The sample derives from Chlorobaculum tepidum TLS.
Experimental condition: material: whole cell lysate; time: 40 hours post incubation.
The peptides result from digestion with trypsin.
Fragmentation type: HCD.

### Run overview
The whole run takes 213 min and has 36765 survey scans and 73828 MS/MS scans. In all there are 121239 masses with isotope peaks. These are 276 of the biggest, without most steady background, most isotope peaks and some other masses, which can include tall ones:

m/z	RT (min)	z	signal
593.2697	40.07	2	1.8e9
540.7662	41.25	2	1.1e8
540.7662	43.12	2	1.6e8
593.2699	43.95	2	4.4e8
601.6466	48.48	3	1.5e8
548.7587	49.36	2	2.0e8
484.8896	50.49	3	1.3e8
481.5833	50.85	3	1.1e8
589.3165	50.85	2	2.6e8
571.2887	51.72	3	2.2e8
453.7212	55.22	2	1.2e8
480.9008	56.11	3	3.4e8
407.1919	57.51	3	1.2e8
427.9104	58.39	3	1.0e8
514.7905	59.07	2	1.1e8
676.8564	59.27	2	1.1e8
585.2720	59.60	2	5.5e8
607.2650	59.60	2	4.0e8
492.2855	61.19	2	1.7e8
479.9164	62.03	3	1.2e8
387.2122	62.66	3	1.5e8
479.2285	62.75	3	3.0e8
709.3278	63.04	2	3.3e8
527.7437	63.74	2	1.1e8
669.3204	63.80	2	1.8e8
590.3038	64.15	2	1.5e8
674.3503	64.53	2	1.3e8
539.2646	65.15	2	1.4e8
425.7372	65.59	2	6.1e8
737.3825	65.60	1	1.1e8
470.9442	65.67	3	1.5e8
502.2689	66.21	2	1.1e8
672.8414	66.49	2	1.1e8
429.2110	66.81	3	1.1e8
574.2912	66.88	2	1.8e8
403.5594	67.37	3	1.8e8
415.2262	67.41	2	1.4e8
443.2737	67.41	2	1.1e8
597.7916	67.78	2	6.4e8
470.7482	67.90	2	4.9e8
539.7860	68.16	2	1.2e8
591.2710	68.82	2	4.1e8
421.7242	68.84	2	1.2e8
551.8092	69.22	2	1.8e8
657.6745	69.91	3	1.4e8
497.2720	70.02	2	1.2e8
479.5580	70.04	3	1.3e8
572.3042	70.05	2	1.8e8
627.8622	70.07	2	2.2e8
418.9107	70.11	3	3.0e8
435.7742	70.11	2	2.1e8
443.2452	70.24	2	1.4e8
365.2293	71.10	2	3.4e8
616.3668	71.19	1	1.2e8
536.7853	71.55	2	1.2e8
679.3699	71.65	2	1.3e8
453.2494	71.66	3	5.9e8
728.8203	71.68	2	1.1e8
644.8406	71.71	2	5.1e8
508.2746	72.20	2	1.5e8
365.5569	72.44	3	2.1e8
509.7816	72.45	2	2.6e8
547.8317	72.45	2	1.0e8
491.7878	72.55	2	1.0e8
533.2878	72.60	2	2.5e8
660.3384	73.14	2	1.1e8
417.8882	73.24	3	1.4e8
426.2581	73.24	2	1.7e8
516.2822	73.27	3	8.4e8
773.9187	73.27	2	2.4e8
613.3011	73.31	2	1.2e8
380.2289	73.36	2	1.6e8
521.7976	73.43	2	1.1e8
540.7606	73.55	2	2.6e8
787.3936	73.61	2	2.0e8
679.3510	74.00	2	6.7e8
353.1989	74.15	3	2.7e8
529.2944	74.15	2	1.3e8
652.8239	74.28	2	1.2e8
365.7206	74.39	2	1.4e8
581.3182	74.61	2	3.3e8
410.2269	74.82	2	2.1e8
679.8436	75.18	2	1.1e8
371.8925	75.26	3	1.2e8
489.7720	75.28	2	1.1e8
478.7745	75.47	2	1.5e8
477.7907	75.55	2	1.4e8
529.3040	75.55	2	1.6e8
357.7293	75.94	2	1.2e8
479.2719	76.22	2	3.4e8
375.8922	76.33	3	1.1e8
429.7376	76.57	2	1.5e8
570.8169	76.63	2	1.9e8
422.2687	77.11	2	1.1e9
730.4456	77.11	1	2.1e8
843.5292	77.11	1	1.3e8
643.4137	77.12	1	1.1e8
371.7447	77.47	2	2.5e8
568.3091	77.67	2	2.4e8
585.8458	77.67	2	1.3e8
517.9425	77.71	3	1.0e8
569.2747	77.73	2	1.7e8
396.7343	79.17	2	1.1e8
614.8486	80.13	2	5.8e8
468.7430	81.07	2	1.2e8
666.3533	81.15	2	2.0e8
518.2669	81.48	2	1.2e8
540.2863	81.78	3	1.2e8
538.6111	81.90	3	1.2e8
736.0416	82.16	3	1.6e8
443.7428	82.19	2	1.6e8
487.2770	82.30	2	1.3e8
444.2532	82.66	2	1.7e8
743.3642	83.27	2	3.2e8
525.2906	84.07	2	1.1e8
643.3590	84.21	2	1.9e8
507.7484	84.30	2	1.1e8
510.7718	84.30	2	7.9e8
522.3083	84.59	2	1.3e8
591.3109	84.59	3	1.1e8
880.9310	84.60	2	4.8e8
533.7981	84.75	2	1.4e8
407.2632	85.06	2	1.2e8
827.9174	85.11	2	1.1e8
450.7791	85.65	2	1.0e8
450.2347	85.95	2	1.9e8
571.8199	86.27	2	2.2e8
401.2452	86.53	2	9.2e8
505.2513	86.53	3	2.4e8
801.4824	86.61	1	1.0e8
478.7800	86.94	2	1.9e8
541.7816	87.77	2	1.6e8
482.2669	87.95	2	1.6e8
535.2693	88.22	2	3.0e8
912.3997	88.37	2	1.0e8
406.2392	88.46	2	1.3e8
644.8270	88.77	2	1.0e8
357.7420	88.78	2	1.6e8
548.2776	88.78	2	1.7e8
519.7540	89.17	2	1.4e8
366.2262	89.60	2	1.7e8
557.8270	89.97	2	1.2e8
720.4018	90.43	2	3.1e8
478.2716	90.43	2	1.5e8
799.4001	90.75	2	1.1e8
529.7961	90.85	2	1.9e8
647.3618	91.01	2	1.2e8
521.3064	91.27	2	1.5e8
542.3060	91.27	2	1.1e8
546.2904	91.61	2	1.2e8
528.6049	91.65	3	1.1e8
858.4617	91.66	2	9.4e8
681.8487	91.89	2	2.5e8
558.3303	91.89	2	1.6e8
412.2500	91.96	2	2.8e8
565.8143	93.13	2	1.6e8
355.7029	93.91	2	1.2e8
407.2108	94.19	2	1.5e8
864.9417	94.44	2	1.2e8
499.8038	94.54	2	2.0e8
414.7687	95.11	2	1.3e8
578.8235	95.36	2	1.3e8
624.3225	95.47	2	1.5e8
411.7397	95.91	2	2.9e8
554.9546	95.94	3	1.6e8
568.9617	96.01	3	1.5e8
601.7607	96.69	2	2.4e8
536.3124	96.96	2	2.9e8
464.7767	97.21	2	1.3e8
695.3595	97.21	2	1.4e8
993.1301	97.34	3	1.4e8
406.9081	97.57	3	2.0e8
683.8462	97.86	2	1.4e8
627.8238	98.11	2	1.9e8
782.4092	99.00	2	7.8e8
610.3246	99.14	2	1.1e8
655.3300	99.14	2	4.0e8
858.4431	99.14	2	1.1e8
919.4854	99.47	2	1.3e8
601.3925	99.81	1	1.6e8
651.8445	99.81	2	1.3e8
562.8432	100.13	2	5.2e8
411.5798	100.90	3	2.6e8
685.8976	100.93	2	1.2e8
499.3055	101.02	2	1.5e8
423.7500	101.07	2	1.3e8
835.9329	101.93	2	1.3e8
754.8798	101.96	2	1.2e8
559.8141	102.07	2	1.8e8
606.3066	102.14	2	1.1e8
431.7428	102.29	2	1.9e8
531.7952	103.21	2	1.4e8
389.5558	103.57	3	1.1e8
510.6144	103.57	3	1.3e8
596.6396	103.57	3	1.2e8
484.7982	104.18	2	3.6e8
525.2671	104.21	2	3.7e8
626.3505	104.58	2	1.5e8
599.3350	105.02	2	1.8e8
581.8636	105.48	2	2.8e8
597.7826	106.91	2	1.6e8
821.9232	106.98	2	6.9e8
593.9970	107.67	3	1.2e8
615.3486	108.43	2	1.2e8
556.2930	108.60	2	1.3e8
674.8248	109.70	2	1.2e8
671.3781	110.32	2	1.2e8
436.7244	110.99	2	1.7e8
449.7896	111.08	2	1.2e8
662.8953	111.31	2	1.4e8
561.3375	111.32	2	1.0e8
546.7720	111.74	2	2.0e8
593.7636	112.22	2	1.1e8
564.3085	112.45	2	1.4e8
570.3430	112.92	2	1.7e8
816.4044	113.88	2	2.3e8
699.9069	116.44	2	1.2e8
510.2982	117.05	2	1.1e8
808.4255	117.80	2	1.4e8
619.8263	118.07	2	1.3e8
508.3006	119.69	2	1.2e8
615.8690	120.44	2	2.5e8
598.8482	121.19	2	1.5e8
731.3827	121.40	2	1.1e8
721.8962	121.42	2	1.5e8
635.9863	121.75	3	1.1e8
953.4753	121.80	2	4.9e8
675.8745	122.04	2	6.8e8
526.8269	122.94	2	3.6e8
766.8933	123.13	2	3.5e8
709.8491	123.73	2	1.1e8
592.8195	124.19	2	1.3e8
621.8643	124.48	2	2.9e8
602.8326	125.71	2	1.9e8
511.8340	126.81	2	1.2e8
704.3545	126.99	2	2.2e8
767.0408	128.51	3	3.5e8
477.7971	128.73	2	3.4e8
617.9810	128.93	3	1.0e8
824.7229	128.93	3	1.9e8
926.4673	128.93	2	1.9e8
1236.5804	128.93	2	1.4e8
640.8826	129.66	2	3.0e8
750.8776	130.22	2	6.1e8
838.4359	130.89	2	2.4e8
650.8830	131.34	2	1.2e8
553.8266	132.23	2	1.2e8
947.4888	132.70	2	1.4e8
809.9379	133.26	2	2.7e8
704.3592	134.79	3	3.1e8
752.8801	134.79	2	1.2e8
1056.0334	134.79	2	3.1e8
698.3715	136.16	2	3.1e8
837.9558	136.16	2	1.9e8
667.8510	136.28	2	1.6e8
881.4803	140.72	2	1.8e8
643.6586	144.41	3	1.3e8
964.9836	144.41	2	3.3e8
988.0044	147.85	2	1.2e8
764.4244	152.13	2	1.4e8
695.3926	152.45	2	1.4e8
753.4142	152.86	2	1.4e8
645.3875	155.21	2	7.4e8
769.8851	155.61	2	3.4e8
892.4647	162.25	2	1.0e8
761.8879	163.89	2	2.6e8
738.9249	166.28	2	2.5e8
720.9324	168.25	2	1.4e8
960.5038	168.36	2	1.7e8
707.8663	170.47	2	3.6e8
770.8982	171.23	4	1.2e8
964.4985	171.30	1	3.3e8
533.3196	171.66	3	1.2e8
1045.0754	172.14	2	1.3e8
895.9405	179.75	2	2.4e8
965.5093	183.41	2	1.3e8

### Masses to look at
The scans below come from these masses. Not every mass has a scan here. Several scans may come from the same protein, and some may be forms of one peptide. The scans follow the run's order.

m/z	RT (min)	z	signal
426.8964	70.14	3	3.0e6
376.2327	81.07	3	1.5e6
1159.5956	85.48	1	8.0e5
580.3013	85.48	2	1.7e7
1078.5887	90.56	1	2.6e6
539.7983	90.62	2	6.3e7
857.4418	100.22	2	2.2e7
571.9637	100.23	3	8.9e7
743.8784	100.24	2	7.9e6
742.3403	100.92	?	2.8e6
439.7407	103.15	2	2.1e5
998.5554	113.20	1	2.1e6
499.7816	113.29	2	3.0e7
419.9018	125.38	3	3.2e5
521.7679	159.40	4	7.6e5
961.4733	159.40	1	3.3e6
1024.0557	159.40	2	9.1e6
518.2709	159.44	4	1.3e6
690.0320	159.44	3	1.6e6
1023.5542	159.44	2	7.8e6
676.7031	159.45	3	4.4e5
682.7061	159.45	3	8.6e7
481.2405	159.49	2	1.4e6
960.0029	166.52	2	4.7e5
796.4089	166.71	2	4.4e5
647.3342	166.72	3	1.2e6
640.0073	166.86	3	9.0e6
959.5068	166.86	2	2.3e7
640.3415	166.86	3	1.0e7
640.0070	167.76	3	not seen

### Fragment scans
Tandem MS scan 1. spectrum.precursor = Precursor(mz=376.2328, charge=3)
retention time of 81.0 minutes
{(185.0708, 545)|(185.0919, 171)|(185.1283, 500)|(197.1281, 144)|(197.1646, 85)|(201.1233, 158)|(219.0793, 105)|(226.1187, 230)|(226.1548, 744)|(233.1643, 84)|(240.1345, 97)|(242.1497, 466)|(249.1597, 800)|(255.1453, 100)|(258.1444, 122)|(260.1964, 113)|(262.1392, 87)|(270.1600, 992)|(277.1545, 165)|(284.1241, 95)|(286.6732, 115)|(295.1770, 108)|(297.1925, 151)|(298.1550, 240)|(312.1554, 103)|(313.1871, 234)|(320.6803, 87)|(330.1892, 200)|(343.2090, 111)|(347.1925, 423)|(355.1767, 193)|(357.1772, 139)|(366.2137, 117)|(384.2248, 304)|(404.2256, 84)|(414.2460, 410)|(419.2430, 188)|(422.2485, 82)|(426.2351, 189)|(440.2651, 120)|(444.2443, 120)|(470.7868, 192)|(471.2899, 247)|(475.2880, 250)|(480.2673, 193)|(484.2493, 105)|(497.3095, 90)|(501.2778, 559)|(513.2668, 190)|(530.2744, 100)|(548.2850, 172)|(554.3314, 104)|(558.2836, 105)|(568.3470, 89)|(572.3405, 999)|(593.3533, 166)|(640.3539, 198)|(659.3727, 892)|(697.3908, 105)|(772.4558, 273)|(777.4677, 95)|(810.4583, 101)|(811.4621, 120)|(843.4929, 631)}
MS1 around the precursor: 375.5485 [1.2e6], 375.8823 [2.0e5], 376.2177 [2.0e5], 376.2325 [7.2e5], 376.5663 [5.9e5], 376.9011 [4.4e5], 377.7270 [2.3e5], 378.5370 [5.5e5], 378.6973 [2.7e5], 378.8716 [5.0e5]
Fragment annotation: y3 +AEK = 347.1925 | y4 +K = 475.2880 | y5 +P = 572.3405 | y5^2+ = 286.6732 | y6 +S = 659.3727 | y6^2+ = 330.1892 | y7 +L = 772.4558 | y8 +A = 843.4929 | y8^2+ = 422.2485 | y2-H2O = 258.1444 | y5-H2O = 554.3314 | GIA internal = 242.1497 | SPK-H2O internal = 295.1770 | PKA internal = 297.1925 | SPK internal = 313.1871 | SPKA internal = 384.2248 | PKAE internal = 426.2351
Possible identities:
- LGIALSPKAEK	firm
Probable co-eluting peptide: M(ox)AMALLHAPR (3+), giving b2 = 219.0793 | y3 = 343.2090 | y4 = 480.2673 | y5 = 593.3533 | y7 = 777.4677

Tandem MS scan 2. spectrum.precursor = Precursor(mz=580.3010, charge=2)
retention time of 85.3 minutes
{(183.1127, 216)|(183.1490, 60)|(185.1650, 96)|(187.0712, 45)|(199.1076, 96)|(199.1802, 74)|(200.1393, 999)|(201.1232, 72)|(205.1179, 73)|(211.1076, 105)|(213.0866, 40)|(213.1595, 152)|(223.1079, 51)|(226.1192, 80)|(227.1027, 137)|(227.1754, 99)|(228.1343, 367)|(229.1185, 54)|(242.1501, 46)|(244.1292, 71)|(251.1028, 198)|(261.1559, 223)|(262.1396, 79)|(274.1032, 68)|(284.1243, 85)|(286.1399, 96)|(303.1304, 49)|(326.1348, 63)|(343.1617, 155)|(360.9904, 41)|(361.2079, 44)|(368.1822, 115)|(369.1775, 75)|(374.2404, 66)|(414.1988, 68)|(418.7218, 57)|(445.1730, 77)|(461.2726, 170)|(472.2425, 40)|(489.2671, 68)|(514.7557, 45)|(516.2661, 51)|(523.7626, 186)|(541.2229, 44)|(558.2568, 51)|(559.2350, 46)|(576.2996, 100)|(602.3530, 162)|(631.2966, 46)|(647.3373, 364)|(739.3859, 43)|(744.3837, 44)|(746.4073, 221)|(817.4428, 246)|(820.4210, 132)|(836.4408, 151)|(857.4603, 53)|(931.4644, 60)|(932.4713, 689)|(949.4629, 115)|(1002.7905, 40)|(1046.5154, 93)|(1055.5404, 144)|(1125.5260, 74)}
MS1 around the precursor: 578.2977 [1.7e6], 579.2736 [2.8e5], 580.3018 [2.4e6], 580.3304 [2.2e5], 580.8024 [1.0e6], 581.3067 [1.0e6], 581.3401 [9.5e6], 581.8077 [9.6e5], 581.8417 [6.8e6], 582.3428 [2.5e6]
Fragment annotation: y2 +NK = 261.1559 | y3 +L = 374.2404 | y4 +S = 461.2726 | y5 +D = 576.2996 | y6 +A = 647.3373 | y7 +V = 746.4073 | y8 +A = 817.4428 | y9 +D = 932.4713 | b2 +NL = 228.1343 | b3 +D = 343.1617 | b4 +A = 414.1988 | y2-NH3 = 244.1292 | b2-NH3 = 211.1076 | b3-NH3 = 326.1348 | a2 = 200.1393 | SL-H2O internal = 183.1127 | DA internal = 187.0712 | SL internal = 201.1232 | LD internal = 229.1185 | AVA internal = 242.1501 | ADS internal = 274.1032 | DAV internal = 286.1399
Possible identities:
- NLDAVADSLNK	firm

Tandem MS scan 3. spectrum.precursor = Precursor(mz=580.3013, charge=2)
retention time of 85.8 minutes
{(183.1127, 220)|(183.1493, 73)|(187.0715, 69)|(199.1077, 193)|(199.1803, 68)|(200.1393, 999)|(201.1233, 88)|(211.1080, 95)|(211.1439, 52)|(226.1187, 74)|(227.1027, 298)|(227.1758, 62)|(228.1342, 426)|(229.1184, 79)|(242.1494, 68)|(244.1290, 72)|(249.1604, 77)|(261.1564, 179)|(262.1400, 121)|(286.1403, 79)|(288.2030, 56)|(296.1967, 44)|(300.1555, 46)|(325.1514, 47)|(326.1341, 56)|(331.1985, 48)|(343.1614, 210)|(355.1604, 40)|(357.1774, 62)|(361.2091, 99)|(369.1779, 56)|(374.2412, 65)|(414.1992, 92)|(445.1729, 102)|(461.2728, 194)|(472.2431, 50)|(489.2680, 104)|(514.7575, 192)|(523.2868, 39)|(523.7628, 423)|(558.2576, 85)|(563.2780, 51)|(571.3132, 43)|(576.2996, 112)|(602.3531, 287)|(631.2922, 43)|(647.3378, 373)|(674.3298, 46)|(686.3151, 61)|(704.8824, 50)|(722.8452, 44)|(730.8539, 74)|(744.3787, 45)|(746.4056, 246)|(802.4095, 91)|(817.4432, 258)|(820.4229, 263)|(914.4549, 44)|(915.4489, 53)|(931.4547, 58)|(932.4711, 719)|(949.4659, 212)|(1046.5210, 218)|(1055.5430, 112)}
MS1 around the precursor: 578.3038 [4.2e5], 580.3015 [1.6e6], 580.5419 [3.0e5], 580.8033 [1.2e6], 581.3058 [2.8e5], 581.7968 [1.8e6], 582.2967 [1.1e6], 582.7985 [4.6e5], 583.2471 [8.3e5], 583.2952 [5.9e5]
The same precursor as scan 2. Shared peaks include scan 2's y2, y3, y4, y5, y6, y7, y8 and y9.
Fragment annotation: y2 +NK = 261.1564 | y3 +L = 374.2412 | y4 +S = 461.2728 | y5 +D = 576.2996 | y6 +A = 647.3378 | y7 +V = 746.4056 | y8 +A = 817.4432 | y9 +D = 932.4711 | b2 +NL = 228.1342 | b3 +D = 343.1614 | b4 +A = 414.1992 | y2-NH3 = 244.1290 | y9-H2O = 914.4549 | y9-NH3 = 915.4489 | b2-NH3 = 211.1080 | b3-H2O = 325.1514 | b3-NH3 = 326.1341 | a2 = 200.1393 | SL-H2O internal = 183.1127 | DA internal = 187.0715 | SL internal = 201.1233 | LD internal = 229.1184 | AVA internal = 242.1494 | DAV internal = 286.1403 | LDA internal = 300.1555 | DAVA internal = 357.1774
Possible identities:
- NLDAVADSLNK	firm

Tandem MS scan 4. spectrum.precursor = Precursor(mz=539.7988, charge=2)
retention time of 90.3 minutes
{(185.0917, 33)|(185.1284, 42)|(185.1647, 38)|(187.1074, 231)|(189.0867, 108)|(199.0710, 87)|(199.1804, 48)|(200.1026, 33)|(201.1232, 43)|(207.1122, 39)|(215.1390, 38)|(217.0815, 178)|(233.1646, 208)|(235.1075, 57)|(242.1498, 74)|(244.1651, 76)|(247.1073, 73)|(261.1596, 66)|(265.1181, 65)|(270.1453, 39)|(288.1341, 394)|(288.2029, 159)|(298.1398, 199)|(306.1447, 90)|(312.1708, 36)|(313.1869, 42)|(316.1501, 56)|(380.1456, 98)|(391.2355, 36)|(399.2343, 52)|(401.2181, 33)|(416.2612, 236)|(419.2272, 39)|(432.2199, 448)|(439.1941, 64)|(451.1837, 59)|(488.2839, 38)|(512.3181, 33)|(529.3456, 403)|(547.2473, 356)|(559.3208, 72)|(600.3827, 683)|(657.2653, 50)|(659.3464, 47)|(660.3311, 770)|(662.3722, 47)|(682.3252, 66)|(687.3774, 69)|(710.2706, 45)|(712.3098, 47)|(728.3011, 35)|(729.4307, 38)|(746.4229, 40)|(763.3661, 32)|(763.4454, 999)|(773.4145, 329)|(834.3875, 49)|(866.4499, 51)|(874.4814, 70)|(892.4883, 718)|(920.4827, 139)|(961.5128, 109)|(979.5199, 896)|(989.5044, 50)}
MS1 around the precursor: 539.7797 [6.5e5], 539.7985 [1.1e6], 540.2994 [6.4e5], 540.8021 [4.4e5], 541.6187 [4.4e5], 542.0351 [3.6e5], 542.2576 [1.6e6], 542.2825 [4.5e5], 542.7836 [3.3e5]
Fragment annotation: y2 +LR = 288.2029 | y3 +Q = 416.2612 | y4 +L = 529.3456 | y5 +A = 600.3827 | y6 +Y = 763.4454 | y7 +E = 892.4883 | y8 +S = 979.5199 | b2 +VS = 187.1074 | b3 +E = 316.1501 | y3-NH3 = 399.2343 | y4-NH3 = 512.3181 | y6-NH3 = 746.4229 | y7-H2O = 874.4814 | y8-H2O = 961.5128 | b3-H2O = 298.1398 | AL internal = 185.1284 | SE-CO internal = 189.0867 | SE-H2O internal = 199.0710 | YA-CO internal = 207.1122 | SE internal = 217.0815 | YA internal = 235.1075 | LQ internal = 242.1498 | ALQ internal = 313.1869 | SEY internal = 380.1456 | SEYA internal = 451.1837
Possible identities:
- VSEYALQLR	firm

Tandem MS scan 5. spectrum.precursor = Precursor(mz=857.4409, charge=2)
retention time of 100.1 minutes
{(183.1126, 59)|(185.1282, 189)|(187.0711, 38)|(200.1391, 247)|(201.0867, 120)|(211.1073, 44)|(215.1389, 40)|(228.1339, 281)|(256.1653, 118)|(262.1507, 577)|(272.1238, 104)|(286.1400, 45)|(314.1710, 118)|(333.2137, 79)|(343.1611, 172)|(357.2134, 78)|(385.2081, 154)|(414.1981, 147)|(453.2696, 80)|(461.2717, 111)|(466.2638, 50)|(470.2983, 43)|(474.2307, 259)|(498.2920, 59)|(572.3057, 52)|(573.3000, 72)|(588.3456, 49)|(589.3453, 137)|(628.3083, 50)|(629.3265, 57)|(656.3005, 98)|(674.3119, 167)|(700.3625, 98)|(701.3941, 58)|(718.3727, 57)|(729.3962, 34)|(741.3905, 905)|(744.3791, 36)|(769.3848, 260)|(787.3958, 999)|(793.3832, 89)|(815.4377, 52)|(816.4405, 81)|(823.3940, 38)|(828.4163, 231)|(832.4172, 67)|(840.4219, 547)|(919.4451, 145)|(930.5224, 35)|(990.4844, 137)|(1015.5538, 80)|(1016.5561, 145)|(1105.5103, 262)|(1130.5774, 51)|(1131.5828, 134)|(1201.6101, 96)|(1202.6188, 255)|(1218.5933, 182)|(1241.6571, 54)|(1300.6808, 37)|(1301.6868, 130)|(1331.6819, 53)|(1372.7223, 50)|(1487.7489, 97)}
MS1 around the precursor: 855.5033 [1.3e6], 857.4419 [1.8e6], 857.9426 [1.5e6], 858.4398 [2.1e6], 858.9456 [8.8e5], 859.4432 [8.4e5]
Compared with scan 3, this peptide measures about 554.28 Da heavier. The peaks in common include scan 3's b2, b3 and b4. Moved by the same mass: that scan's y2 to 815.4377 (y7 here), y4 to 1015.5538 (y9 here), y5 to 1130.5774 (y10 here), y6 to 1201.6101 (y11 here), y7 to 1300.6808 (y12 here).
Fragment annotation: y2 +SR = 262.1507 | y4 +PD = 474.2307 | y5 +V = 573.3000 | y6 +K = 701.3941 | y7 +N = 815.4377 | y9 +SL = 1015.5538 | y10 +D = 1130.5774 | y11 +A = 1201.6101 | y12 +V = 1300.6808 | b2 +NL = 228.1339 | b3 +D = 343.1611 | b4 +A = 414.1981 | b2-NH3 = 211.1073 | a2 = 200.1391 | DAV internal = 286.1400
Possible identities:
- NLDAVADSLNKVPDSR	firm

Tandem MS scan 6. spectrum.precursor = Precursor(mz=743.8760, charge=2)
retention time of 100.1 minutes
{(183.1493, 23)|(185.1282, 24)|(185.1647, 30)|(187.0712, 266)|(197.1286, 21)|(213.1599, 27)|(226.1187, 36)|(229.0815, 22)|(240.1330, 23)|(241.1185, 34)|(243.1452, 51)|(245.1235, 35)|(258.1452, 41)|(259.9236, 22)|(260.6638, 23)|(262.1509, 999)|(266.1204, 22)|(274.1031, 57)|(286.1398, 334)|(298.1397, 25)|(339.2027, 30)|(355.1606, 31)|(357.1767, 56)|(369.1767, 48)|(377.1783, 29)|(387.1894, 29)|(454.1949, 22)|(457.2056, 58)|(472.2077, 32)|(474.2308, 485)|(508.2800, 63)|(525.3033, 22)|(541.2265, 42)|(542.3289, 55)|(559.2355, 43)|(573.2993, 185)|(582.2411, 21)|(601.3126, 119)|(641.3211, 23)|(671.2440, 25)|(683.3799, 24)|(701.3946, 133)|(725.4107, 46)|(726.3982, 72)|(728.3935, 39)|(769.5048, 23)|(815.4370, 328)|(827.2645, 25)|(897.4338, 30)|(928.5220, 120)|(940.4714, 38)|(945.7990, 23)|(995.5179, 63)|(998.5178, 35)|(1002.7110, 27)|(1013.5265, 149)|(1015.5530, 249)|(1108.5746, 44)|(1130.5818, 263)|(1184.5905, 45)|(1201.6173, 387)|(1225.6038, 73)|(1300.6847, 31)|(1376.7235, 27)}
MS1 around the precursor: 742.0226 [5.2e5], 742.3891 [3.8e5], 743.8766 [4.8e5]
Relative to scan 5, the neutral mass is about 227.13 Da lighter. The two peak together, so the shorter may have broken off the longer in the ion source. Recurring here: scan 5's y4, y5, y6, y7, y9, y10, y11 and y12. Moved by the same mass: that scan's b4 to 187.0712 (b2 here).
Fragment annotation: y2 +SR = 262.1509 | y3 +D = 377.1783 | y4 +P = 474.2308 | y5 +V = 573.2993 | y6 +K = 701.3946 | y7 +N = 815.4370 | y8 +L = 928.5220 | y9 +S = 1015.5530 | y9^2+ = 508.2800 | y10 +D = 1130.5818 | y11 +A = 1201.6173 | y11^2+ = 601.3126 | y12 +V = 1300.6847 | b2 +DA = 187.0712 | b3 +V = 286.1398 | b4 +A = 357.1767 | b5 +D = 472.2077 | b6 +S = 559.2355 | b10 = 1013.5265 | b12 +PD = 1225.6038 | y2-NH3 = 245.1235 | y4-NH3 = 457.2056 | y6-H2O = 683.3799 | y9-NH3 = 998.5178 | y11-NH3 = 1184.5905 | b5-H2O = 454.1949 | b6-H2O = 541.2265 | b9-NH3 = 897.4338 | b10-H2O = 995.5179 | a3 = 258.1452 | VP internal = 197.1286 | NK internal = 243.1452 | ADS internal = 274.1031 | ADSL internal = 387.1894
Possible identities:
- DAVADSLNKVPDSR	firm

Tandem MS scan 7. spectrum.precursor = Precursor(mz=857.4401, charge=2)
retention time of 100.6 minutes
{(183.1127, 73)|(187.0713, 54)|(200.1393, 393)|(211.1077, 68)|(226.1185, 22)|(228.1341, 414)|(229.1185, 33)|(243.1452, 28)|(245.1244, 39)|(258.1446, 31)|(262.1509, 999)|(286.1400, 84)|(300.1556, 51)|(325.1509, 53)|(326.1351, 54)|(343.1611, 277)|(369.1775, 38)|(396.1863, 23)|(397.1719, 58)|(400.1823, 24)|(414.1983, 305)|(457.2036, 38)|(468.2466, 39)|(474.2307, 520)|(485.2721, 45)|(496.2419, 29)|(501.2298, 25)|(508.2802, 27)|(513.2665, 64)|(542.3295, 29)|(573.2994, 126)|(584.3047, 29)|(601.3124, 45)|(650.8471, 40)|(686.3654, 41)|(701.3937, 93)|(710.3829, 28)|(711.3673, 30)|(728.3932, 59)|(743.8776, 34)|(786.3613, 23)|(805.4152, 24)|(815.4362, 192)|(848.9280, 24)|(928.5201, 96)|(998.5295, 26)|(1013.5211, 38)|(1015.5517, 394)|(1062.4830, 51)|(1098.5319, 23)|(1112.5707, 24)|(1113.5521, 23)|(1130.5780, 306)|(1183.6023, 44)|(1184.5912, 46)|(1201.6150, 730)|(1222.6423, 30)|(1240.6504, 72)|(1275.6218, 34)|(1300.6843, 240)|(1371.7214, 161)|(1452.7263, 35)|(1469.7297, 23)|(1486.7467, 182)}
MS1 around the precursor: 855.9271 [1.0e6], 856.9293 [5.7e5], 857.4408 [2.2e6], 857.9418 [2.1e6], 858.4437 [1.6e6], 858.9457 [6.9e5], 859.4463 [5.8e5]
Same precursor as scan 5. Recurring here: scan 5's y4, y5, y6, y7, y9, y10, y11 and y12.
Fragment annotation: y2 +SR = 262.1509 | y4 +PD = 474.2307 | y5 +V = 573.2994 | y6 +K = 701.3937 | y7 +N = 815.4362 | y8 +L = 928.5201 | y9 +S = 1015.5517 | y9^2+ = 508.2802 | y10 +D = 1130.5780 | y11 +A = 1201.6150 | y11^2+ = 601.3124 | y12 +V = 1300.6843 | y12^2+ = 650.8471 | y13 +A = 1371.7214 | y13^2+ = 686.3654 | y14 +D = 1486.7467 | y14^2+ = 743.8776 | b2 +NL = 228.1341 | b3 +D = 343.1611 | b4 +A = 414.1983 | b5 +V = 513.2665 | b6 +A = 584.3047 | b8 +DS = 786.3613 | b12 = 1240.6504 | b14 +PD = 1452.7263 | y2-NH3 = 245.1244 | y4-NH3 = 457.2036 | y9-NH3 = 998.5295 | y10-H2O = 1112.5707 | y10-NH3 = 1113.5521 | y11-H2O = 1183.6023 | y11-NH3 = 1184.5912 | y14-NH3 = 1469.7297 | b2-NH3 = 211.1077 | b3-H2O = 325.1509 | b3-NH3 = 326.1351 | b4-H2O = 396.1863 | b4-NH3 = 397.1719 | b5-NH3 = 496.2419 | b12-H2O = 1222.6423 | a2 = 200.1393 | a5 = 485.2721 | p-NH3^2+ = 848.9280 | DA internal = 187.0713 | LD internal = 229.1185 | NK internal = 243.1452 | DAV internal = 286.1400 | LDA internal = 300.1556
Possible identities:
- NLDAVADSLNKVPDSR	firm

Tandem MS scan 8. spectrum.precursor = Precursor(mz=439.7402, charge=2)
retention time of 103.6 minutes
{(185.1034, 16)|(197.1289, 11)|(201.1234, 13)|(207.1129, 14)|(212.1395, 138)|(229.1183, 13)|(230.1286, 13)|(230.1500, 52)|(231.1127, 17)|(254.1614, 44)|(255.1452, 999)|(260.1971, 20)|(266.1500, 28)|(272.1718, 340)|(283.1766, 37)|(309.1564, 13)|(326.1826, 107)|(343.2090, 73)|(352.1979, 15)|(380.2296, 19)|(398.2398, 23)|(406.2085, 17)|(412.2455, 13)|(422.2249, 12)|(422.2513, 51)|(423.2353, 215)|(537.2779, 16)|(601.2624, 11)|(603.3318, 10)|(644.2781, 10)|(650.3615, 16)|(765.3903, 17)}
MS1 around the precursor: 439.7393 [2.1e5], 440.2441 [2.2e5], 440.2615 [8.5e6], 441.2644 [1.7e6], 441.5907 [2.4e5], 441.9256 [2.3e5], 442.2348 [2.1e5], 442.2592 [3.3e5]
Fragment annotation: y5 = 650.3615 | y6 +D = 765.3903 | b2 +LD = 229.1183 | a2 = 201.1234
Possible identities:
- LDNVVYR	speculative

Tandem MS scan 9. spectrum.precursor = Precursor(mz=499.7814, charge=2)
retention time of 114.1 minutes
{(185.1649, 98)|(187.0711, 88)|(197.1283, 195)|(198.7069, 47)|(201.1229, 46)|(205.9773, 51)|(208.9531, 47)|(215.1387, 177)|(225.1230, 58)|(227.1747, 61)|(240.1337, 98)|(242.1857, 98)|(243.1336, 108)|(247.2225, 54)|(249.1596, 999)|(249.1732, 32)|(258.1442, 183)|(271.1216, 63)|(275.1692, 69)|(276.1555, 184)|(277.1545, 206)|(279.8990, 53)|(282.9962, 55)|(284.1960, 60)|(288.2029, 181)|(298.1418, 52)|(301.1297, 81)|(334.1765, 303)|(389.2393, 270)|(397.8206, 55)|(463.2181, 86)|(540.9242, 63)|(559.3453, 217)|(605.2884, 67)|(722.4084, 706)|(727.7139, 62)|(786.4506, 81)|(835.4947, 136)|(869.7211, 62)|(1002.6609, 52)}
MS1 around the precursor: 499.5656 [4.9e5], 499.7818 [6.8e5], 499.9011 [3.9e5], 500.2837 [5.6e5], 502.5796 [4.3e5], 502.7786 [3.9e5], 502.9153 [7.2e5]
Fragment annotation: y2 +EK = 276.1555 | y3 +L = 389.2393 | y5 +GI = 559.3453 | y6 +Y = 722.4084 | y7 +L = 835.4947 | b2 +YL = 277.1545 | y2-H2O = 258.1442 | a2 = 249.1596 | LE-CO internal = 215.1387 | LE-H2O internal = 225.1230 | IL internal = 227.1747 | LE internal = 243.1336 | GIL internal = 284.1960 | LYG internal = 334.1765
Possible identities:
- YLYGILEK	firm

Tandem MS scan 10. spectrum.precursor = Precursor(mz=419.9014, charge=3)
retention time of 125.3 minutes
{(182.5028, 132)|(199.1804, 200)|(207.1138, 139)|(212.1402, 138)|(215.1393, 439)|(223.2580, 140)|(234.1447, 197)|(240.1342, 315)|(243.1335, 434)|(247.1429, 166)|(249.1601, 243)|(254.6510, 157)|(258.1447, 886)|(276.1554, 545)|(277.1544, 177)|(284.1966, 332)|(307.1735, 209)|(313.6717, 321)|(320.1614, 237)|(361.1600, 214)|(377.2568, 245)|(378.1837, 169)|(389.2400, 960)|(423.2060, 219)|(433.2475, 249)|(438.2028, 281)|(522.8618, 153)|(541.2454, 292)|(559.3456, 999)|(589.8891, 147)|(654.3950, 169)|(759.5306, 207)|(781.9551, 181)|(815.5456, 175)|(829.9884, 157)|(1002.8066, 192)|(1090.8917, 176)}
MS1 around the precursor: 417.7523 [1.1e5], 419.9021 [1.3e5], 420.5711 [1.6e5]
Compared with scan 9, this peptide measures about 259.13 Da heavier. Recurring here: that scan's y2, y3 and y5.
Fragment annotation: y2 +EK = 276.1554 | y3 +L = 389.2400 | y5 +GI = 559.3456 | b3 +MKY = 423.2060 | y2-H2O = 258.1447 | GIL internal = 284.1966
Possible identities:
- MKYLYGILEK	good

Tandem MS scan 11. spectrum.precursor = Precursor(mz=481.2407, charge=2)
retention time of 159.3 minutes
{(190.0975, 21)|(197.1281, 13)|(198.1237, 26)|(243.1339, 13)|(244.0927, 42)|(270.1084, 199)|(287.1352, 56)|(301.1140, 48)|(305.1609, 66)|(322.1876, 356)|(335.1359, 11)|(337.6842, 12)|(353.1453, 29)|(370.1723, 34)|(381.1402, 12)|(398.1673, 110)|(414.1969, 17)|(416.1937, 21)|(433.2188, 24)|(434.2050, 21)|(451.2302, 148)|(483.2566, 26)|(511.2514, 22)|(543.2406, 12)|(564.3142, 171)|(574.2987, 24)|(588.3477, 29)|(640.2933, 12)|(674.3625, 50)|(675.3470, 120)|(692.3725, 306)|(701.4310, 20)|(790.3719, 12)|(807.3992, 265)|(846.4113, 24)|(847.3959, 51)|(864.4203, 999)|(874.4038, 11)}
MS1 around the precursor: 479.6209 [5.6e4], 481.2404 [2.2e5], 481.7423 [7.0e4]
Fragment annotation: y2 +FR = 322.1876 | y3 +E = 451.2302 | y4 +I = 564.3142 | y5 +Q = 692.3725 | y6 +D = 807.3992 | y7 +G = 864.4203 | b3 +PGD = 270.1084 | b4 +Q = 398.1673 | b5 +I = 511.2514 | b6 +E = 640.2933 | y2-NH3 = 305.1609 | y3-H2O = 433.2188 | y3-NH3 = 434.2050 | y5-H2O = 674.3625 | y5-NH3 = 675.3470 | y5-H2O^2+ = 337.6842 | y6-NH3 = 790.3719 | y7-H2O = 846.4113 | y7-NH3 = 847.3959 | b4-NH3 = 381.1402 | a4 = 370.1723 | a5 = 483.2566 | IE internal = 243.1339 | DQ internal = 244.0927 | GDQ internal = 301.1140 | GDQI internal = 414.1969
Possible identities:
- PGDQIEFR	firm

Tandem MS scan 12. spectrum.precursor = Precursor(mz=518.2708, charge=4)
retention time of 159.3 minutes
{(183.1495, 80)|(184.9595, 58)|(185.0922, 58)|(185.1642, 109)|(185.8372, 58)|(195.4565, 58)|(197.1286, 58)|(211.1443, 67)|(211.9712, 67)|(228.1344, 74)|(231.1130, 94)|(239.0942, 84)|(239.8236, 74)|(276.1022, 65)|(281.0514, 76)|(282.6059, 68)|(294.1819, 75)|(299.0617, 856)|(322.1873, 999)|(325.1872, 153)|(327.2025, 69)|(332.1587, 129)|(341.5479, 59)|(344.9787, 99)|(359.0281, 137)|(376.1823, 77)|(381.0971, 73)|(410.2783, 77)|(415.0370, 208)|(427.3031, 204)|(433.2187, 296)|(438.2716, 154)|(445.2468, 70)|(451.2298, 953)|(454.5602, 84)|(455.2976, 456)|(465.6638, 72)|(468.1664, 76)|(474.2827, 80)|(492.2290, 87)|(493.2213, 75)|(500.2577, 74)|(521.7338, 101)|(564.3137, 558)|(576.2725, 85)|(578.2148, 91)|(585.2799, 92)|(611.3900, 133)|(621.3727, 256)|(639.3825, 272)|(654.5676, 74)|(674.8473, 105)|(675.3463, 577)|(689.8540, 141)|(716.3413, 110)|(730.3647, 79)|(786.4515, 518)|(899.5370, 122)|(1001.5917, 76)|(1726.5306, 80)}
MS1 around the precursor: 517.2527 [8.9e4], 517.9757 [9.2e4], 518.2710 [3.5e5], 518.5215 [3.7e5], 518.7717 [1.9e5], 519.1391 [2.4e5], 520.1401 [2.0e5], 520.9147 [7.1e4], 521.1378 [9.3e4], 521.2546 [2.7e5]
Relative to scan 11, the neutral mass is about 1108.59 Da heavier. Shared peaks include that scan's y2, y3 and y4.
Fragment annotation: y2 +FR = 322.1873 | y3 +E = 451.2298 | y4 +I = 564.3137 | y8^2+ = 493.2213 | y12^2+ = 716.3413 | b4 = 455.2976 | b6 +PS = 639.3825 | b7 +F = 786.4515 | b8 +L = 899.5370 | b13^2+ = 689.8540 | y3-H2O = 433.2187 | y5-NH3 = 675.3463 | b2-NH3 = 211.1443 | b3-NH3 = 325.1872 | b4-NH3 = 438.2716 | b6-H2O = 621.3727 | a4 = 427.3031 | a6 = 611.3900 | PS internal = 185.0922 | NI internal = 228.1344 | VNI internal = 327.2025 | PSF internal = 332.1587 | SPGD(al) internal = 381.0971 | IPSF internal = 445.2468
Possible identities:
- KVNIPSFLVSPGDQIEFR, carrying an aluminium ion in place of three protons (+23.958 Da) at an undetermined site	good

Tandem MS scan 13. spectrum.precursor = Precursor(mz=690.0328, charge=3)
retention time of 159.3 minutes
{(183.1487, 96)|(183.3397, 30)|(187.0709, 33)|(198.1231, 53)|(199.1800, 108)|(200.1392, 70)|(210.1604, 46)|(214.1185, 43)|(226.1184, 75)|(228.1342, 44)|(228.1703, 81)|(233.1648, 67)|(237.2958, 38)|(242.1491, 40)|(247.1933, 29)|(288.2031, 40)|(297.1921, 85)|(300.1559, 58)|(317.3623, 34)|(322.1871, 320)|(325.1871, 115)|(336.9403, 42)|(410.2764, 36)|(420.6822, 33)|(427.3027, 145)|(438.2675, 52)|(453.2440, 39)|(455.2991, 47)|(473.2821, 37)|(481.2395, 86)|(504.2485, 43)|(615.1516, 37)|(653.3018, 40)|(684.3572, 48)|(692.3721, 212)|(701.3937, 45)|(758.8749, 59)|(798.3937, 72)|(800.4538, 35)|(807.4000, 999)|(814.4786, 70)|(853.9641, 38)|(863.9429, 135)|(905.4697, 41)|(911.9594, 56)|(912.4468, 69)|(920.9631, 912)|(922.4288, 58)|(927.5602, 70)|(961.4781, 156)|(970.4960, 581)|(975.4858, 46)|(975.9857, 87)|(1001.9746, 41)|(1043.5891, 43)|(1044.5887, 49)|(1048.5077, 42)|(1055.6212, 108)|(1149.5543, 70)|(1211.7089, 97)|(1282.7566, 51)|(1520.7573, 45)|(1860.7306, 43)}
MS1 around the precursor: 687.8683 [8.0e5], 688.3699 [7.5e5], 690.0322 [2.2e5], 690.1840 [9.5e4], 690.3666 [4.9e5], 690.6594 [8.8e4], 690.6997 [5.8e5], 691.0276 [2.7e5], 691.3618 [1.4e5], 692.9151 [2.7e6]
Fragment annotation: none
Possible identities: unknown

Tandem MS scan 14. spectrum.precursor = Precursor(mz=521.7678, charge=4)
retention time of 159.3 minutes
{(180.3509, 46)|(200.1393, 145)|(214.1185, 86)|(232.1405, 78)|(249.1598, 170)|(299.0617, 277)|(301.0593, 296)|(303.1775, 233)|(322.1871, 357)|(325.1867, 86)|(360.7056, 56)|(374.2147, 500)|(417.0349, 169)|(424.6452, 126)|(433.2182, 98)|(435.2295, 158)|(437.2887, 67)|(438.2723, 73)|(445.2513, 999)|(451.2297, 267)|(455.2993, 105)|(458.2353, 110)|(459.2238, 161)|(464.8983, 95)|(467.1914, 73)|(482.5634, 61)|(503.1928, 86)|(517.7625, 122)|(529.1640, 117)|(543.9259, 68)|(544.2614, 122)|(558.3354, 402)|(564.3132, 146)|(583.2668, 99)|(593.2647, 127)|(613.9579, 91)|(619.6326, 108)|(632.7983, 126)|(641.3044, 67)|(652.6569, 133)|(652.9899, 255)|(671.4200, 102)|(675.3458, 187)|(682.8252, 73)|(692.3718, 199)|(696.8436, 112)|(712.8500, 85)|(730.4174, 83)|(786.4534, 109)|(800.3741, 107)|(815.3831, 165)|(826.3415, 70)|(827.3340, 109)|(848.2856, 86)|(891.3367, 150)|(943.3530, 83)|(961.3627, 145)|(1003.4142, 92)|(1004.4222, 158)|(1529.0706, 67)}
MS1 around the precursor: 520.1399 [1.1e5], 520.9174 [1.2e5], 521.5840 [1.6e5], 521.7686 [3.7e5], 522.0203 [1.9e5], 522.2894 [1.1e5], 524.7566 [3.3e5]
Fragment annotation: y2 +FR = 322.1871 | y3 +E = 451.2297 | y4 +I = 564.3132 | y5 +Q = 692.3718 | y10^2+ = 593.2647 | y14^2+ = 815.3831 | b4 = 455.2993 | b7 +PSF = 786.4534 | b13^2+ = 696.8436 | y3-H2O = 433.2182 | y5-NH3 = 675.3458 | y6-H2O = 827.3340 | b3-NH3 = 325.1867 | b4-H2O = 437.2887 | b4-NH3 = 438.2723
Possible identities:
- KVNIPSFLVSPGDQIEFR, carrying a calcium ion in place of two protons (+37.947 Da) at an undetermined site	tentative

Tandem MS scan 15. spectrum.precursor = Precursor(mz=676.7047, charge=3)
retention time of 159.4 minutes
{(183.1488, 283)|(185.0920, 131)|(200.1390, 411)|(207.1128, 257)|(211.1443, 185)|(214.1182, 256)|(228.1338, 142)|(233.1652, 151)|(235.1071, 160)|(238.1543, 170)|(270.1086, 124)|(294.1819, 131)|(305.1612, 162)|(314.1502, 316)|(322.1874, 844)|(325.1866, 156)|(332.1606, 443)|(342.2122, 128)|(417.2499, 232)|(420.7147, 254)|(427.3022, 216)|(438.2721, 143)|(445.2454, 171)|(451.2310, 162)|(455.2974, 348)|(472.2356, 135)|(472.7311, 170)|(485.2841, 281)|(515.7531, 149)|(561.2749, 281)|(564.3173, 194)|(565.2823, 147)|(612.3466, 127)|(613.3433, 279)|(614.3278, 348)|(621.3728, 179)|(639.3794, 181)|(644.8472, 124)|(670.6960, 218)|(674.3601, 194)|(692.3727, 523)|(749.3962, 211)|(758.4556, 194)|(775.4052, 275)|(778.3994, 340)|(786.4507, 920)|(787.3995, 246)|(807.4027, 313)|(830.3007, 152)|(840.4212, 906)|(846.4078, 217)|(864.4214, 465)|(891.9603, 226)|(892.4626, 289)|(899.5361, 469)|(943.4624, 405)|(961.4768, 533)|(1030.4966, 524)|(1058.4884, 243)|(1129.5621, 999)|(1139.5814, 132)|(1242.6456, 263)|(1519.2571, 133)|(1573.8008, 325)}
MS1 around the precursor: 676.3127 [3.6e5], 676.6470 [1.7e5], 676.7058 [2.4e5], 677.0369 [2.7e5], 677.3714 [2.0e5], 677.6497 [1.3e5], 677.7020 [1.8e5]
Compared with scan 12, the neutral mass is about 41.96 Da lighter. Recurring here: that scan's b4, b6, b7, b8, y2, y3 and y4.
Fragment annotation: y2 +FR = 322.1874 | y3 +E = 451.2310 | y4 +I = 564.3173 | y5 +Q = 692.3727 | y6 +D = 807.4027 | y7 +G = 864.4214 | y8 +P = 961.4768 | y9 +S(-h2o) = 1030.4966 | y9^2+ = 515.7531 | y10 +V = 1129.5621 | y10^2+ = 565.2823 | y11 +L = 1242.6456 | y14 +PSF = 1573.8008 | y14^2+ = 787.3995 | b3 +KVN = 342.2122 | b4 +I = 455.2974 | b6 +PS = 639.3794 | b7 +F = 786.4507 | b8 +L = 899.5361 | y2-NH3 = 305.1612 | y5-H2O = 674.3601 | y7-H2O = 846.4078 | y8-H2O = 943.4624 | y8-H2O^2+ = 472.2356 | y8-NH3^2+ = 472.7311 | y14-H2O^2+ = 778.3994 | y16-H2O^2+ = 891.9603 | y16-NH3^2+ = 892.4626 | b2-NH3 = 211.1443 | b3-NH3 = 325.1866 | b4-NH3 = 438.2721 | b6-H2O = 621.3728 | a4 = 427.3022 | a7 = 758.4556 | p-H2O^3+ = 670.6960 | PS internal = 185.0920 | NI-CO internal = 200.1390 | SF-CO internal = 207.1128 | VN internal = 214.1182 | NI internal = 228.1338 | SF internal = 235.1071 | PGD internal = 270.1086 | PSF-H2O internal = 314.1502 | PSF internal = 332.1606 | IPSF internal = 445.2454
Possible identities:
- KVNIPSFLVS(-h2o)PGDQIEFR	tentative
- KVNIPSFLVSPGD(-h2o)QIEFR	speculative
Too few site-determining ions to place the modification firmly.

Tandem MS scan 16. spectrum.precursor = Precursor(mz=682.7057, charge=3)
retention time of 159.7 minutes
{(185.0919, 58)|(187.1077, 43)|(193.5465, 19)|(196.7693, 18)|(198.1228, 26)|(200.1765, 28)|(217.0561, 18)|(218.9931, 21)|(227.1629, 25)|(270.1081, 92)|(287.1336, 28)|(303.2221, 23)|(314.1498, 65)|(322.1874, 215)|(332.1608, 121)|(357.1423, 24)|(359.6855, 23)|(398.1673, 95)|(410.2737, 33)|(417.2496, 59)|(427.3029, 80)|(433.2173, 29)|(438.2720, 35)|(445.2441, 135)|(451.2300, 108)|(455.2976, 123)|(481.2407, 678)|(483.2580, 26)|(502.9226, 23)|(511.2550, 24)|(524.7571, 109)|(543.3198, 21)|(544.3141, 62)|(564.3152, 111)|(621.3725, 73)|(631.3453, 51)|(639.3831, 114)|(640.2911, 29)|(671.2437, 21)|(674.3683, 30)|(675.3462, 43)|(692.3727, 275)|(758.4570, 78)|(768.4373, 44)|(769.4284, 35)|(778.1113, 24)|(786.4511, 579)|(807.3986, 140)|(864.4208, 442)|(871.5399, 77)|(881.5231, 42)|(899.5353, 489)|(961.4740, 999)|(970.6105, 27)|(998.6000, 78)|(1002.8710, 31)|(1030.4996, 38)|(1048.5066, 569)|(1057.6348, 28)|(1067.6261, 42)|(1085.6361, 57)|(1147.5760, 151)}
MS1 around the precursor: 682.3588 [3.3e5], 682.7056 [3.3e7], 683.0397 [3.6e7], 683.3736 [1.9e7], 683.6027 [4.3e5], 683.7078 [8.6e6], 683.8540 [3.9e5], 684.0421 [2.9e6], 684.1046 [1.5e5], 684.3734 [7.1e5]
Compared with scan 12, the neutral mass is about 23.96 Da lighter. Shared peaks include scan 12's b4, b6, b7, b8, y2, y3 and y4. Moved by the same mass, divided by the ion's charge: that scan's y8^2+ to 481.2407.
Fragment annotation: y2 +FR = 322.1874 | y3 +E = 451.2300 | y4 +I = 564.3152 | y5 +Q = 692.3727 | y6 +D = 807.3986 | y7 +G = 864.4208 | y8 +P = 961.4740 | y8^2+ = 481.2407 | y9 +S = 1048.5066 | y9^2+ = 524.7571 | y10 +V = 1147.5760 | b4 = 455.2976 | b6 +PS = 639.3831 | b7 +F = 786.4511 | b8 +L = 899.5353 | b9 +V = 998.6000 | b10 +S = 1085.6361 | b10^2+ = 543.3198 | y3-H2O = 433.2173 | y5-H2O = 674.3683 | y5-NH3 = 675.3462 | y9-H2O = 1030.4996 | b4-NH3 = 438.2720 | b6-H2O = 621.3725 | b7-H2O = 768.4373 | b7-NH3 = 769.4284 | b8-H2O = 881.5231 | b10-H2O = 1067.6261 | a2 = 200.1765 | a4 = 427.3029 | a7 = 758.4570 | a8 = 871.5399 | a9 = 970.6105 | a10 = 1057.6348 | PS internal = 185.0919 | VS internal = 187.1077 | PGD internal = 270.1081 | PSF-H2O internal = 314.1498 | PSF internal = 332.1608 | SPGD internal = 357.1423 | PGDQ internal = 398.1673 | IPSF internal = 445.2441 | PGDQI internal = 511.2550 | PSFLV internal = 544.3141 | PSFLVS internal = 631.3453 | PGDQIE internal = 640.2911
Possible identities:
- KVNIPSFLVSPGDQIEFR	firm

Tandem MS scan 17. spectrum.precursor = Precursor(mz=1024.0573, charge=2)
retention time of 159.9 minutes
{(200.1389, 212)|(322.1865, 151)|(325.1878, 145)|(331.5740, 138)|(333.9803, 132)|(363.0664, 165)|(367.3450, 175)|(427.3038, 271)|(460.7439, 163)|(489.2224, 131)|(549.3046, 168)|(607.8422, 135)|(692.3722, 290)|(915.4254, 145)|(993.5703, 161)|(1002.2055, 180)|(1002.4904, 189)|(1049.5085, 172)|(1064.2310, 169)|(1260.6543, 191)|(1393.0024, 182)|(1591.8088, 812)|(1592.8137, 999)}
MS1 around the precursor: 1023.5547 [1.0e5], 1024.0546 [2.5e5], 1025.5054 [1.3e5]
Fragment annotation: y2 +FR = 322.1865 | y5 +QIE = 692.3722 | y11 = 1260.6543 | y14 +PSF = 1591.8088 | b3-NH3 = 325.1878 | y14 iso1 = 1592.8137
Possible identities:
- KVNIPSFLVSPGDQIEFR selected as M+1	tentative

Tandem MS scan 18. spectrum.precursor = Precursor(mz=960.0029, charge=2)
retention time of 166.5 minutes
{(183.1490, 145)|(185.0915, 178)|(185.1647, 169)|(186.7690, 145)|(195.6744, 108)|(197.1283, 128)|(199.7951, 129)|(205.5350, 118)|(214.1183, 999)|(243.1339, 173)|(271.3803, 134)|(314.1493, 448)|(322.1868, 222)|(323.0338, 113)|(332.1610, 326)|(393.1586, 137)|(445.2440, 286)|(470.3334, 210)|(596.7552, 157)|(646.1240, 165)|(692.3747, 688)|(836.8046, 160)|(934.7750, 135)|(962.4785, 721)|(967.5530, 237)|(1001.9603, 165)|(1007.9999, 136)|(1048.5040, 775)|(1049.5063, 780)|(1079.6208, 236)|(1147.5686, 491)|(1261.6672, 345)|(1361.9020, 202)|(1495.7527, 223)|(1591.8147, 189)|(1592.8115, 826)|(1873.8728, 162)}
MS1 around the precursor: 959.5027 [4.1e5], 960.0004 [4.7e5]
Fragment annotation: y2 +FR = 322.1868 | y8 = 962.4785 | y9 +S = 1049.5063 | y11 +LV = 1261.6672 | y13 +SF = 1495.7527 | y14 +P = 1592.8115 | b2 +VN = 214.1183 | PSF internal = 332.1610
Possible identities:
- VNIPSFLVSPGDQ(deam)IEFR	tentative

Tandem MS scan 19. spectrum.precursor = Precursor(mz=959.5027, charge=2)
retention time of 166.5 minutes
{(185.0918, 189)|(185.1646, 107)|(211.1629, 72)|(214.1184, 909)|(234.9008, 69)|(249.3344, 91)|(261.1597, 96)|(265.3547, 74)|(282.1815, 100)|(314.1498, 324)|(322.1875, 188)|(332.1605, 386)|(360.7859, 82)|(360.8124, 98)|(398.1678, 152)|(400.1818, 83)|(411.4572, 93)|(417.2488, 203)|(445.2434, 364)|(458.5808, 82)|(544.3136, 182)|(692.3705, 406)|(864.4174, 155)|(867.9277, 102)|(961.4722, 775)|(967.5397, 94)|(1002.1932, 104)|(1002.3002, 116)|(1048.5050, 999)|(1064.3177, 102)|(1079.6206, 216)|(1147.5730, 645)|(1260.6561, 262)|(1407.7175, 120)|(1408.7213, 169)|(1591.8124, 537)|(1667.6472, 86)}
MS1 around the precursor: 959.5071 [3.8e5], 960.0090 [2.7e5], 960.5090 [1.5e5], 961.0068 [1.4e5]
Against scan 16, the neutral mass is about 128.10 Da lighter. Shared peaks include that scan's y2, y5, y7, y8, y9 and y10.
Fragment annotation: y2 +FR = 322.1875 | y5 +QIE = 692.3705 | y7 +GD = 864.4174 | y8 +P = 961.4722 | y9 +S = 1048.5050 | y10 +V = 1147.5730 | y11 +L = 1260.6561 | y12 +F = 1407.7175 | y14 +PS = 1591.8124 | b2 +VN = 214.1184 | PS internal = 185.0918 | FL internal = 261.1597 | PSF-H2O internal = 314.1498 | PSF internal = 332.1605 | PGDQ internal = 398.1678 | IPSF internal = 445.2434 | PSFLV internal = 544.3136 | y12 iso1 = 1408.7213
Possible identities:
- VNIPSFLVSPGDQIEFR	firm

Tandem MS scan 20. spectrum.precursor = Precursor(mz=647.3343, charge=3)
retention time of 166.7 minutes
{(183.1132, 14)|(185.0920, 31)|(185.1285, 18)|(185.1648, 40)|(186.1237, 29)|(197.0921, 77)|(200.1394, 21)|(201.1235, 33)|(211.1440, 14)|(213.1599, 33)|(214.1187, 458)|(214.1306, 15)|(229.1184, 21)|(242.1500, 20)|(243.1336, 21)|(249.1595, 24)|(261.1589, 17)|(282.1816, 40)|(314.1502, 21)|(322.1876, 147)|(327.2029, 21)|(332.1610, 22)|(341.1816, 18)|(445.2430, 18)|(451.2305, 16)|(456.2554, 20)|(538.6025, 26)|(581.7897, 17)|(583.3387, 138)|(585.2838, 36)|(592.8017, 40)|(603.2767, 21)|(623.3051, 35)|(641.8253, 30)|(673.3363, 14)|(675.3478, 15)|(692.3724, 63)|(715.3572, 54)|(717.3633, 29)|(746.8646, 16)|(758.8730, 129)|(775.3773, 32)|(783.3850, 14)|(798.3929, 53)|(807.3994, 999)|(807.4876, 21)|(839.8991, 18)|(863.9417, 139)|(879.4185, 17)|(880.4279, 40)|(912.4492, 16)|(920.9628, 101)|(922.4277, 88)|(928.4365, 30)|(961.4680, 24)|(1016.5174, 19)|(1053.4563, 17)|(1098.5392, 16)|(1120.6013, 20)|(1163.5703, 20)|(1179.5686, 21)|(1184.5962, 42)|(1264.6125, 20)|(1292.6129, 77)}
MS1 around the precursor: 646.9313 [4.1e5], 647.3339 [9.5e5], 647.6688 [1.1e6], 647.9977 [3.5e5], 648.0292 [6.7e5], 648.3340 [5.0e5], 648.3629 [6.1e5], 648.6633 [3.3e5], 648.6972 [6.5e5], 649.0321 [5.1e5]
Compared with scan 19, this peptide measures about 21.99 Da heavier. The peaks in common include that scan's b2, y2 and y5.
Fragment annotation: y2 +FR = 322.1876 | y3 +E = 451.2305 | y5 +QI = 692.3724 | y10^2+ = 585.2838 | y11^2+ +L = 641.8253 | y12^2+ +F = 715.3572 | y13^2+ +S = 758.8730 | y14^2+ +P = 807.3994 | y14^3+ = 538.6025 | y15^2+ +I = 863.9417 | y16^2+ +N = 920.9628 | b2 +VN = 214.1187 | b3 +I = 327.2029 | y5-NH3 = 675.3478 | y9-NH3 = 1053.4563 | y14-H2O^2+ = 798.3929 | y16-NH3^2+ = 912.4492 | b2-NH3 = 197.0921 | a2 = 186.1237 | PS internal = 185.0920 | LV-CO internal = 185.1648 | IP internal = 211.1440 | LV internal = 213.1599 | QI internal = 242.1500 | IE internal = 243.1336 | FL internal = 261.1589 | PSF-H2O internal = 314.1502 | PSF internal = 332.1610 | VSPG internal = 341.1816 | IPSF internal = 445.2430
Possible identities:
- VNIPSFLVSPGDQIEFR, carrying a sodium ion in place of a proton (+21.982 Da) at an undetermined site	good

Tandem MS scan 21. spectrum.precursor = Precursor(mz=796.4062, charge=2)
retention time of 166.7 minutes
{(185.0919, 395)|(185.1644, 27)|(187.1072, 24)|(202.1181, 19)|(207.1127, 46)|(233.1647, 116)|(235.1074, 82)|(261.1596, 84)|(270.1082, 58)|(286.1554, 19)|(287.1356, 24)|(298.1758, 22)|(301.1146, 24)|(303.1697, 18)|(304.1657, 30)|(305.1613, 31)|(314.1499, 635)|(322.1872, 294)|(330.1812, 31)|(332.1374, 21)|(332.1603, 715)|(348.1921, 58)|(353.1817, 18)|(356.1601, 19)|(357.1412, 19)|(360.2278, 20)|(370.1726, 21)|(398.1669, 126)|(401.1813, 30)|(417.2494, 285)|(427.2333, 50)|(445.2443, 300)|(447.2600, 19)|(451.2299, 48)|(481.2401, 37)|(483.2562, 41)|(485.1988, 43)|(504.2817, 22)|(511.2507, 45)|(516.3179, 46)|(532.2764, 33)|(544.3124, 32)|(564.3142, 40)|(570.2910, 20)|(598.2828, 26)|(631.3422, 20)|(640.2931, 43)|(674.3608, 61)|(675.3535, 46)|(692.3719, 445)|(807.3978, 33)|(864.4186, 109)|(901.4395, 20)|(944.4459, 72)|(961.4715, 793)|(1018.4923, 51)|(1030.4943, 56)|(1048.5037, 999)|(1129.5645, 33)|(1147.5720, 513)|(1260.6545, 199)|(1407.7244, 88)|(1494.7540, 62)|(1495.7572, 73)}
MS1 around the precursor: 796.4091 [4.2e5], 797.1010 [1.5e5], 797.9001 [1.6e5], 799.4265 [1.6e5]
Against scan 19, this peptide measures about 326.19 Da lighter. Shared peaks include that scan's y2, y5, y7, y8, y9, y10, y11 and y12.
Fragment annotation: y2 +FR = 322.1872 | y3 +E = 451.2299 | y4 +I = 564.3142 | y5 +Q = 692.3719 | y6 +D = 807.3978 | y7 +G = 864.4186 | y8 +P = 961.4715 | y8^2+ = 481.2401 | y9 +S = 1048.5037 | y10 +V = 1147.5720 | y11 +L = 1260.6545 | y12 +F = 1407.7244 | y13 +S = 1494.7540 | b2 +PS = 185.0919 | b3 +F = 332.1603 | b4 +L = 445.2443 | b5 +V = 544.3124 | b6 +S = 631.3422 | y2-NH3 = 305.1613 | y5-H2O = 674.3608 | y8-NH3 = 944.4459 | y9-H2O = 1030.4943 | y10-H2O = 1129.5645 | b3-H2O = 314.1499 | b4-H2O = 427.2333 | a3 = 304.1657 | a4 = 417.2494 | a5 = 516.3179 | VS internal = 187.1072 | SF-CO internal = 207.1127 | FL-CO internal = 233.1647 | SF internal = 235.1074 | FL internal = 261.1596 | PGD internal = 270.1082 | GDQ internal = 301.1146 | SFL-H2O internal = 330.1812 | SFL internal = 348.1921 | SPGD internal = 357.1412 | FLV internal = 360.2278 | PGDQ internal = 398.1669 | SFLV internal = 447.2600 | PGDQI internal = 511.2507 | PGDQIE internal = 640.2931 | y13 iso1 = 1495.7572
Possible identities:
- PSFLVSPGDQIEFR	firm

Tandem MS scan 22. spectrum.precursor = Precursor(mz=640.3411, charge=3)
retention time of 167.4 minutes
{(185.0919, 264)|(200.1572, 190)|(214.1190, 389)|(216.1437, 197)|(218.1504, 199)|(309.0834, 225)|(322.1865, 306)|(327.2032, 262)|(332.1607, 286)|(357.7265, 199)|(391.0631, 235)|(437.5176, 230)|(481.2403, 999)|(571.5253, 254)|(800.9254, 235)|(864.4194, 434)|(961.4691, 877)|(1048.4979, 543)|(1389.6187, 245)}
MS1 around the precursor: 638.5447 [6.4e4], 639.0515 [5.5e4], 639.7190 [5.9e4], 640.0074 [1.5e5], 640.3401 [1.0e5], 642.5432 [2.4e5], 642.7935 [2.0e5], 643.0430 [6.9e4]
Fragment annotation: y2 +FR = 322.1865 | y7 = 864.4194 | y8 +P = 961.4691 | y8^2+ = 481.2403 | y9 +S = 1048.4979 | b2 +VN = 214.1190 | b3 +I = 327.2032 | PS internal = 185.0919 | PSF internal = 332.1607
Possible identities:
- VNIPSFLVSPGDQIEFR selected as M+1	good

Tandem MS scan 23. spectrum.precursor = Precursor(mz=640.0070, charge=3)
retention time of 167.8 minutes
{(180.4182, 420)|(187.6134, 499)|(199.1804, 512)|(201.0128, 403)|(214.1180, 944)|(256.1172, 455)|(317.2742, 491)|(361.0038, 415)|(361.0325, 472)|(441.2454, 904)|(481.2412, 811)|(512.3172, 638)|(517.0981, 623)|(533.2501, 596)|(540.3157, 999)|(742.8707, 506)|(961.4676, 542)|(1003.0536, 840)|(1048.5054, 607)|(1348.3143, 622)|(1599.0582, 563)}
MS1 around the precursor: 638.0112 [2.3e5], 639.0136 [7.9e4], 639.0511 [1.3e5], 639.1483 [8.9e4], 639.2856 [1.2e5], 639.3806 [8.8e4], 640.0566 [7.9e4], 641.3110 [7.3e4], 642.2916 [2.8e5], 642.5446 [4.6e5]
Same neutral mass as scan 19, in a different charge state. The peaks in common include scan 19's b2, y8 and y9.
Fragment annotation: y8 = 961.4676 | y8^2+ = 481.2412 | y9 +S = 1048.5054 | b2 +VN = 214.1180
Possible identities:
- VNIPSFLVSPGDQIEFR	tentative

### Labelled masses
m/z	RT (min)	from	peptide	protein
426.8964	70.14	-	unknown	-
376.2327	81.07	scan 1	LGIALSPKAEK	rpsD
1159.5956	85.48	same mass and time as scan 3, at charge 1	NLDAVADSLNK	rpsD
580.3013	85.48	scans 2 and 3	NLDAVADSLNK	rpsD
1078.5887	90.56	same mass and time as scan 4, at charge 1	VSEYALQLR	rpsD
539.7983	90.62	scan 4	VSEYALQLR	rpsD
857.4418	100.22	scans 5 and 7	NLDAVADSLNKVPDSR	rpsD
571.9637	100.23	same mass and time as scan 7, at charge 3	NLDAVADSLNKVPDSR	rpsD
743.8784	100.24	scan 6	DAVADSLNKVPDSR	rpsD
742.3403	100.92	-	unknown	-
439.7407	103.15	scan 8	LDNVVYR (only a guess)	rpsD, if the peptide is right
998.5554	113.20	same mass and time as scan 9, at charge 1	YLYGILEK	rpsD
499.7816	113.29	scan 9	YLYGILEK	rpsD
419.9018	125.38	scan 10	MKYLYGILEK	rpsD
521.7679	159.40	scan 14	KVNIPSFLVSPGDQIEFR plus a calcium ion in place of two protons (+37.947 Da), site not determined (only a guess)	rpsD, if the peptide is right
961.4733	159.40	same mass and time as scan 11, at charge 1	PGDQIEFR	rpsD
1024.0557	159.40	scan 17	KVNIPSFLVSPGDQIEFR selected as M+1 (uncertain)	rpsD, if the peptide is right
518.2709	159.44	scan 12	KVNIPSFLVSPGDQIEFR, carrying an aluminium ion in place of three protons (+23.958 Da) at an undetermined site	rpsD
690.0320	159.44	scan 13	unknown	-
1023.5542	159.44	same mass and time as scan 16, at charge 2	KVNIPSFLVSPGDQIEFR	rpsD
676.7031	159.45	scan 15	KVNIPSFLVS(-h2o)PGDQIEFR (uncertain)	rpsD, if the peptide is right
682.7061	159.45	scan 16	KVNIPSFLVSPGDQIEFR	rpsD
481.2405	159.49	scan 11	PGDQIEFR	rpsD
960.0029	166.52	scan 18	VNIPSFLVSPGDQ(deam)IEFR (only a guess)	rpsD, if the peptide is right
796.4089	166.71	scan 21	PSFLVSPGDQIEFR	rpsD
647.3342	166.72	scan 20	VNIPSFLVSPGDQIEFR and a sodium ion in place of a proton (+21.982 Da), position not fixed by the fragments	rpsD
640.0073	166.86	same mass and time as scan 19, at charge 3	VNIPSFLVSPGDQIEFR	rpsD
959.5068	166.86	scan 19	VNIPSFLVSPGDQIEFR	rpsD
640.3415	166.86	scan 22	VNIPSFLVSPGDQIEFR selected as M+1	rpsD
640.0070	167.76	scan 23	VNIPSFLVSPGDQIEFR (uncertain)	rpsD, if the peptide is right

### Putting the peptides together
- Scans 1, 2, 3, 4, 5, 6, 7, 9, 10, 11, 12, 16, 19, 20, 21 and 22: 11 peptides of Small ribosomal subunit protein uS4 (rpsD, P59129). These scans cover residues 15-25, 45-53, 58-67, 126-143 and 148-163 of its 203 residues. Scans 8, 14, 15, 17, 18 and 23 may belong here too.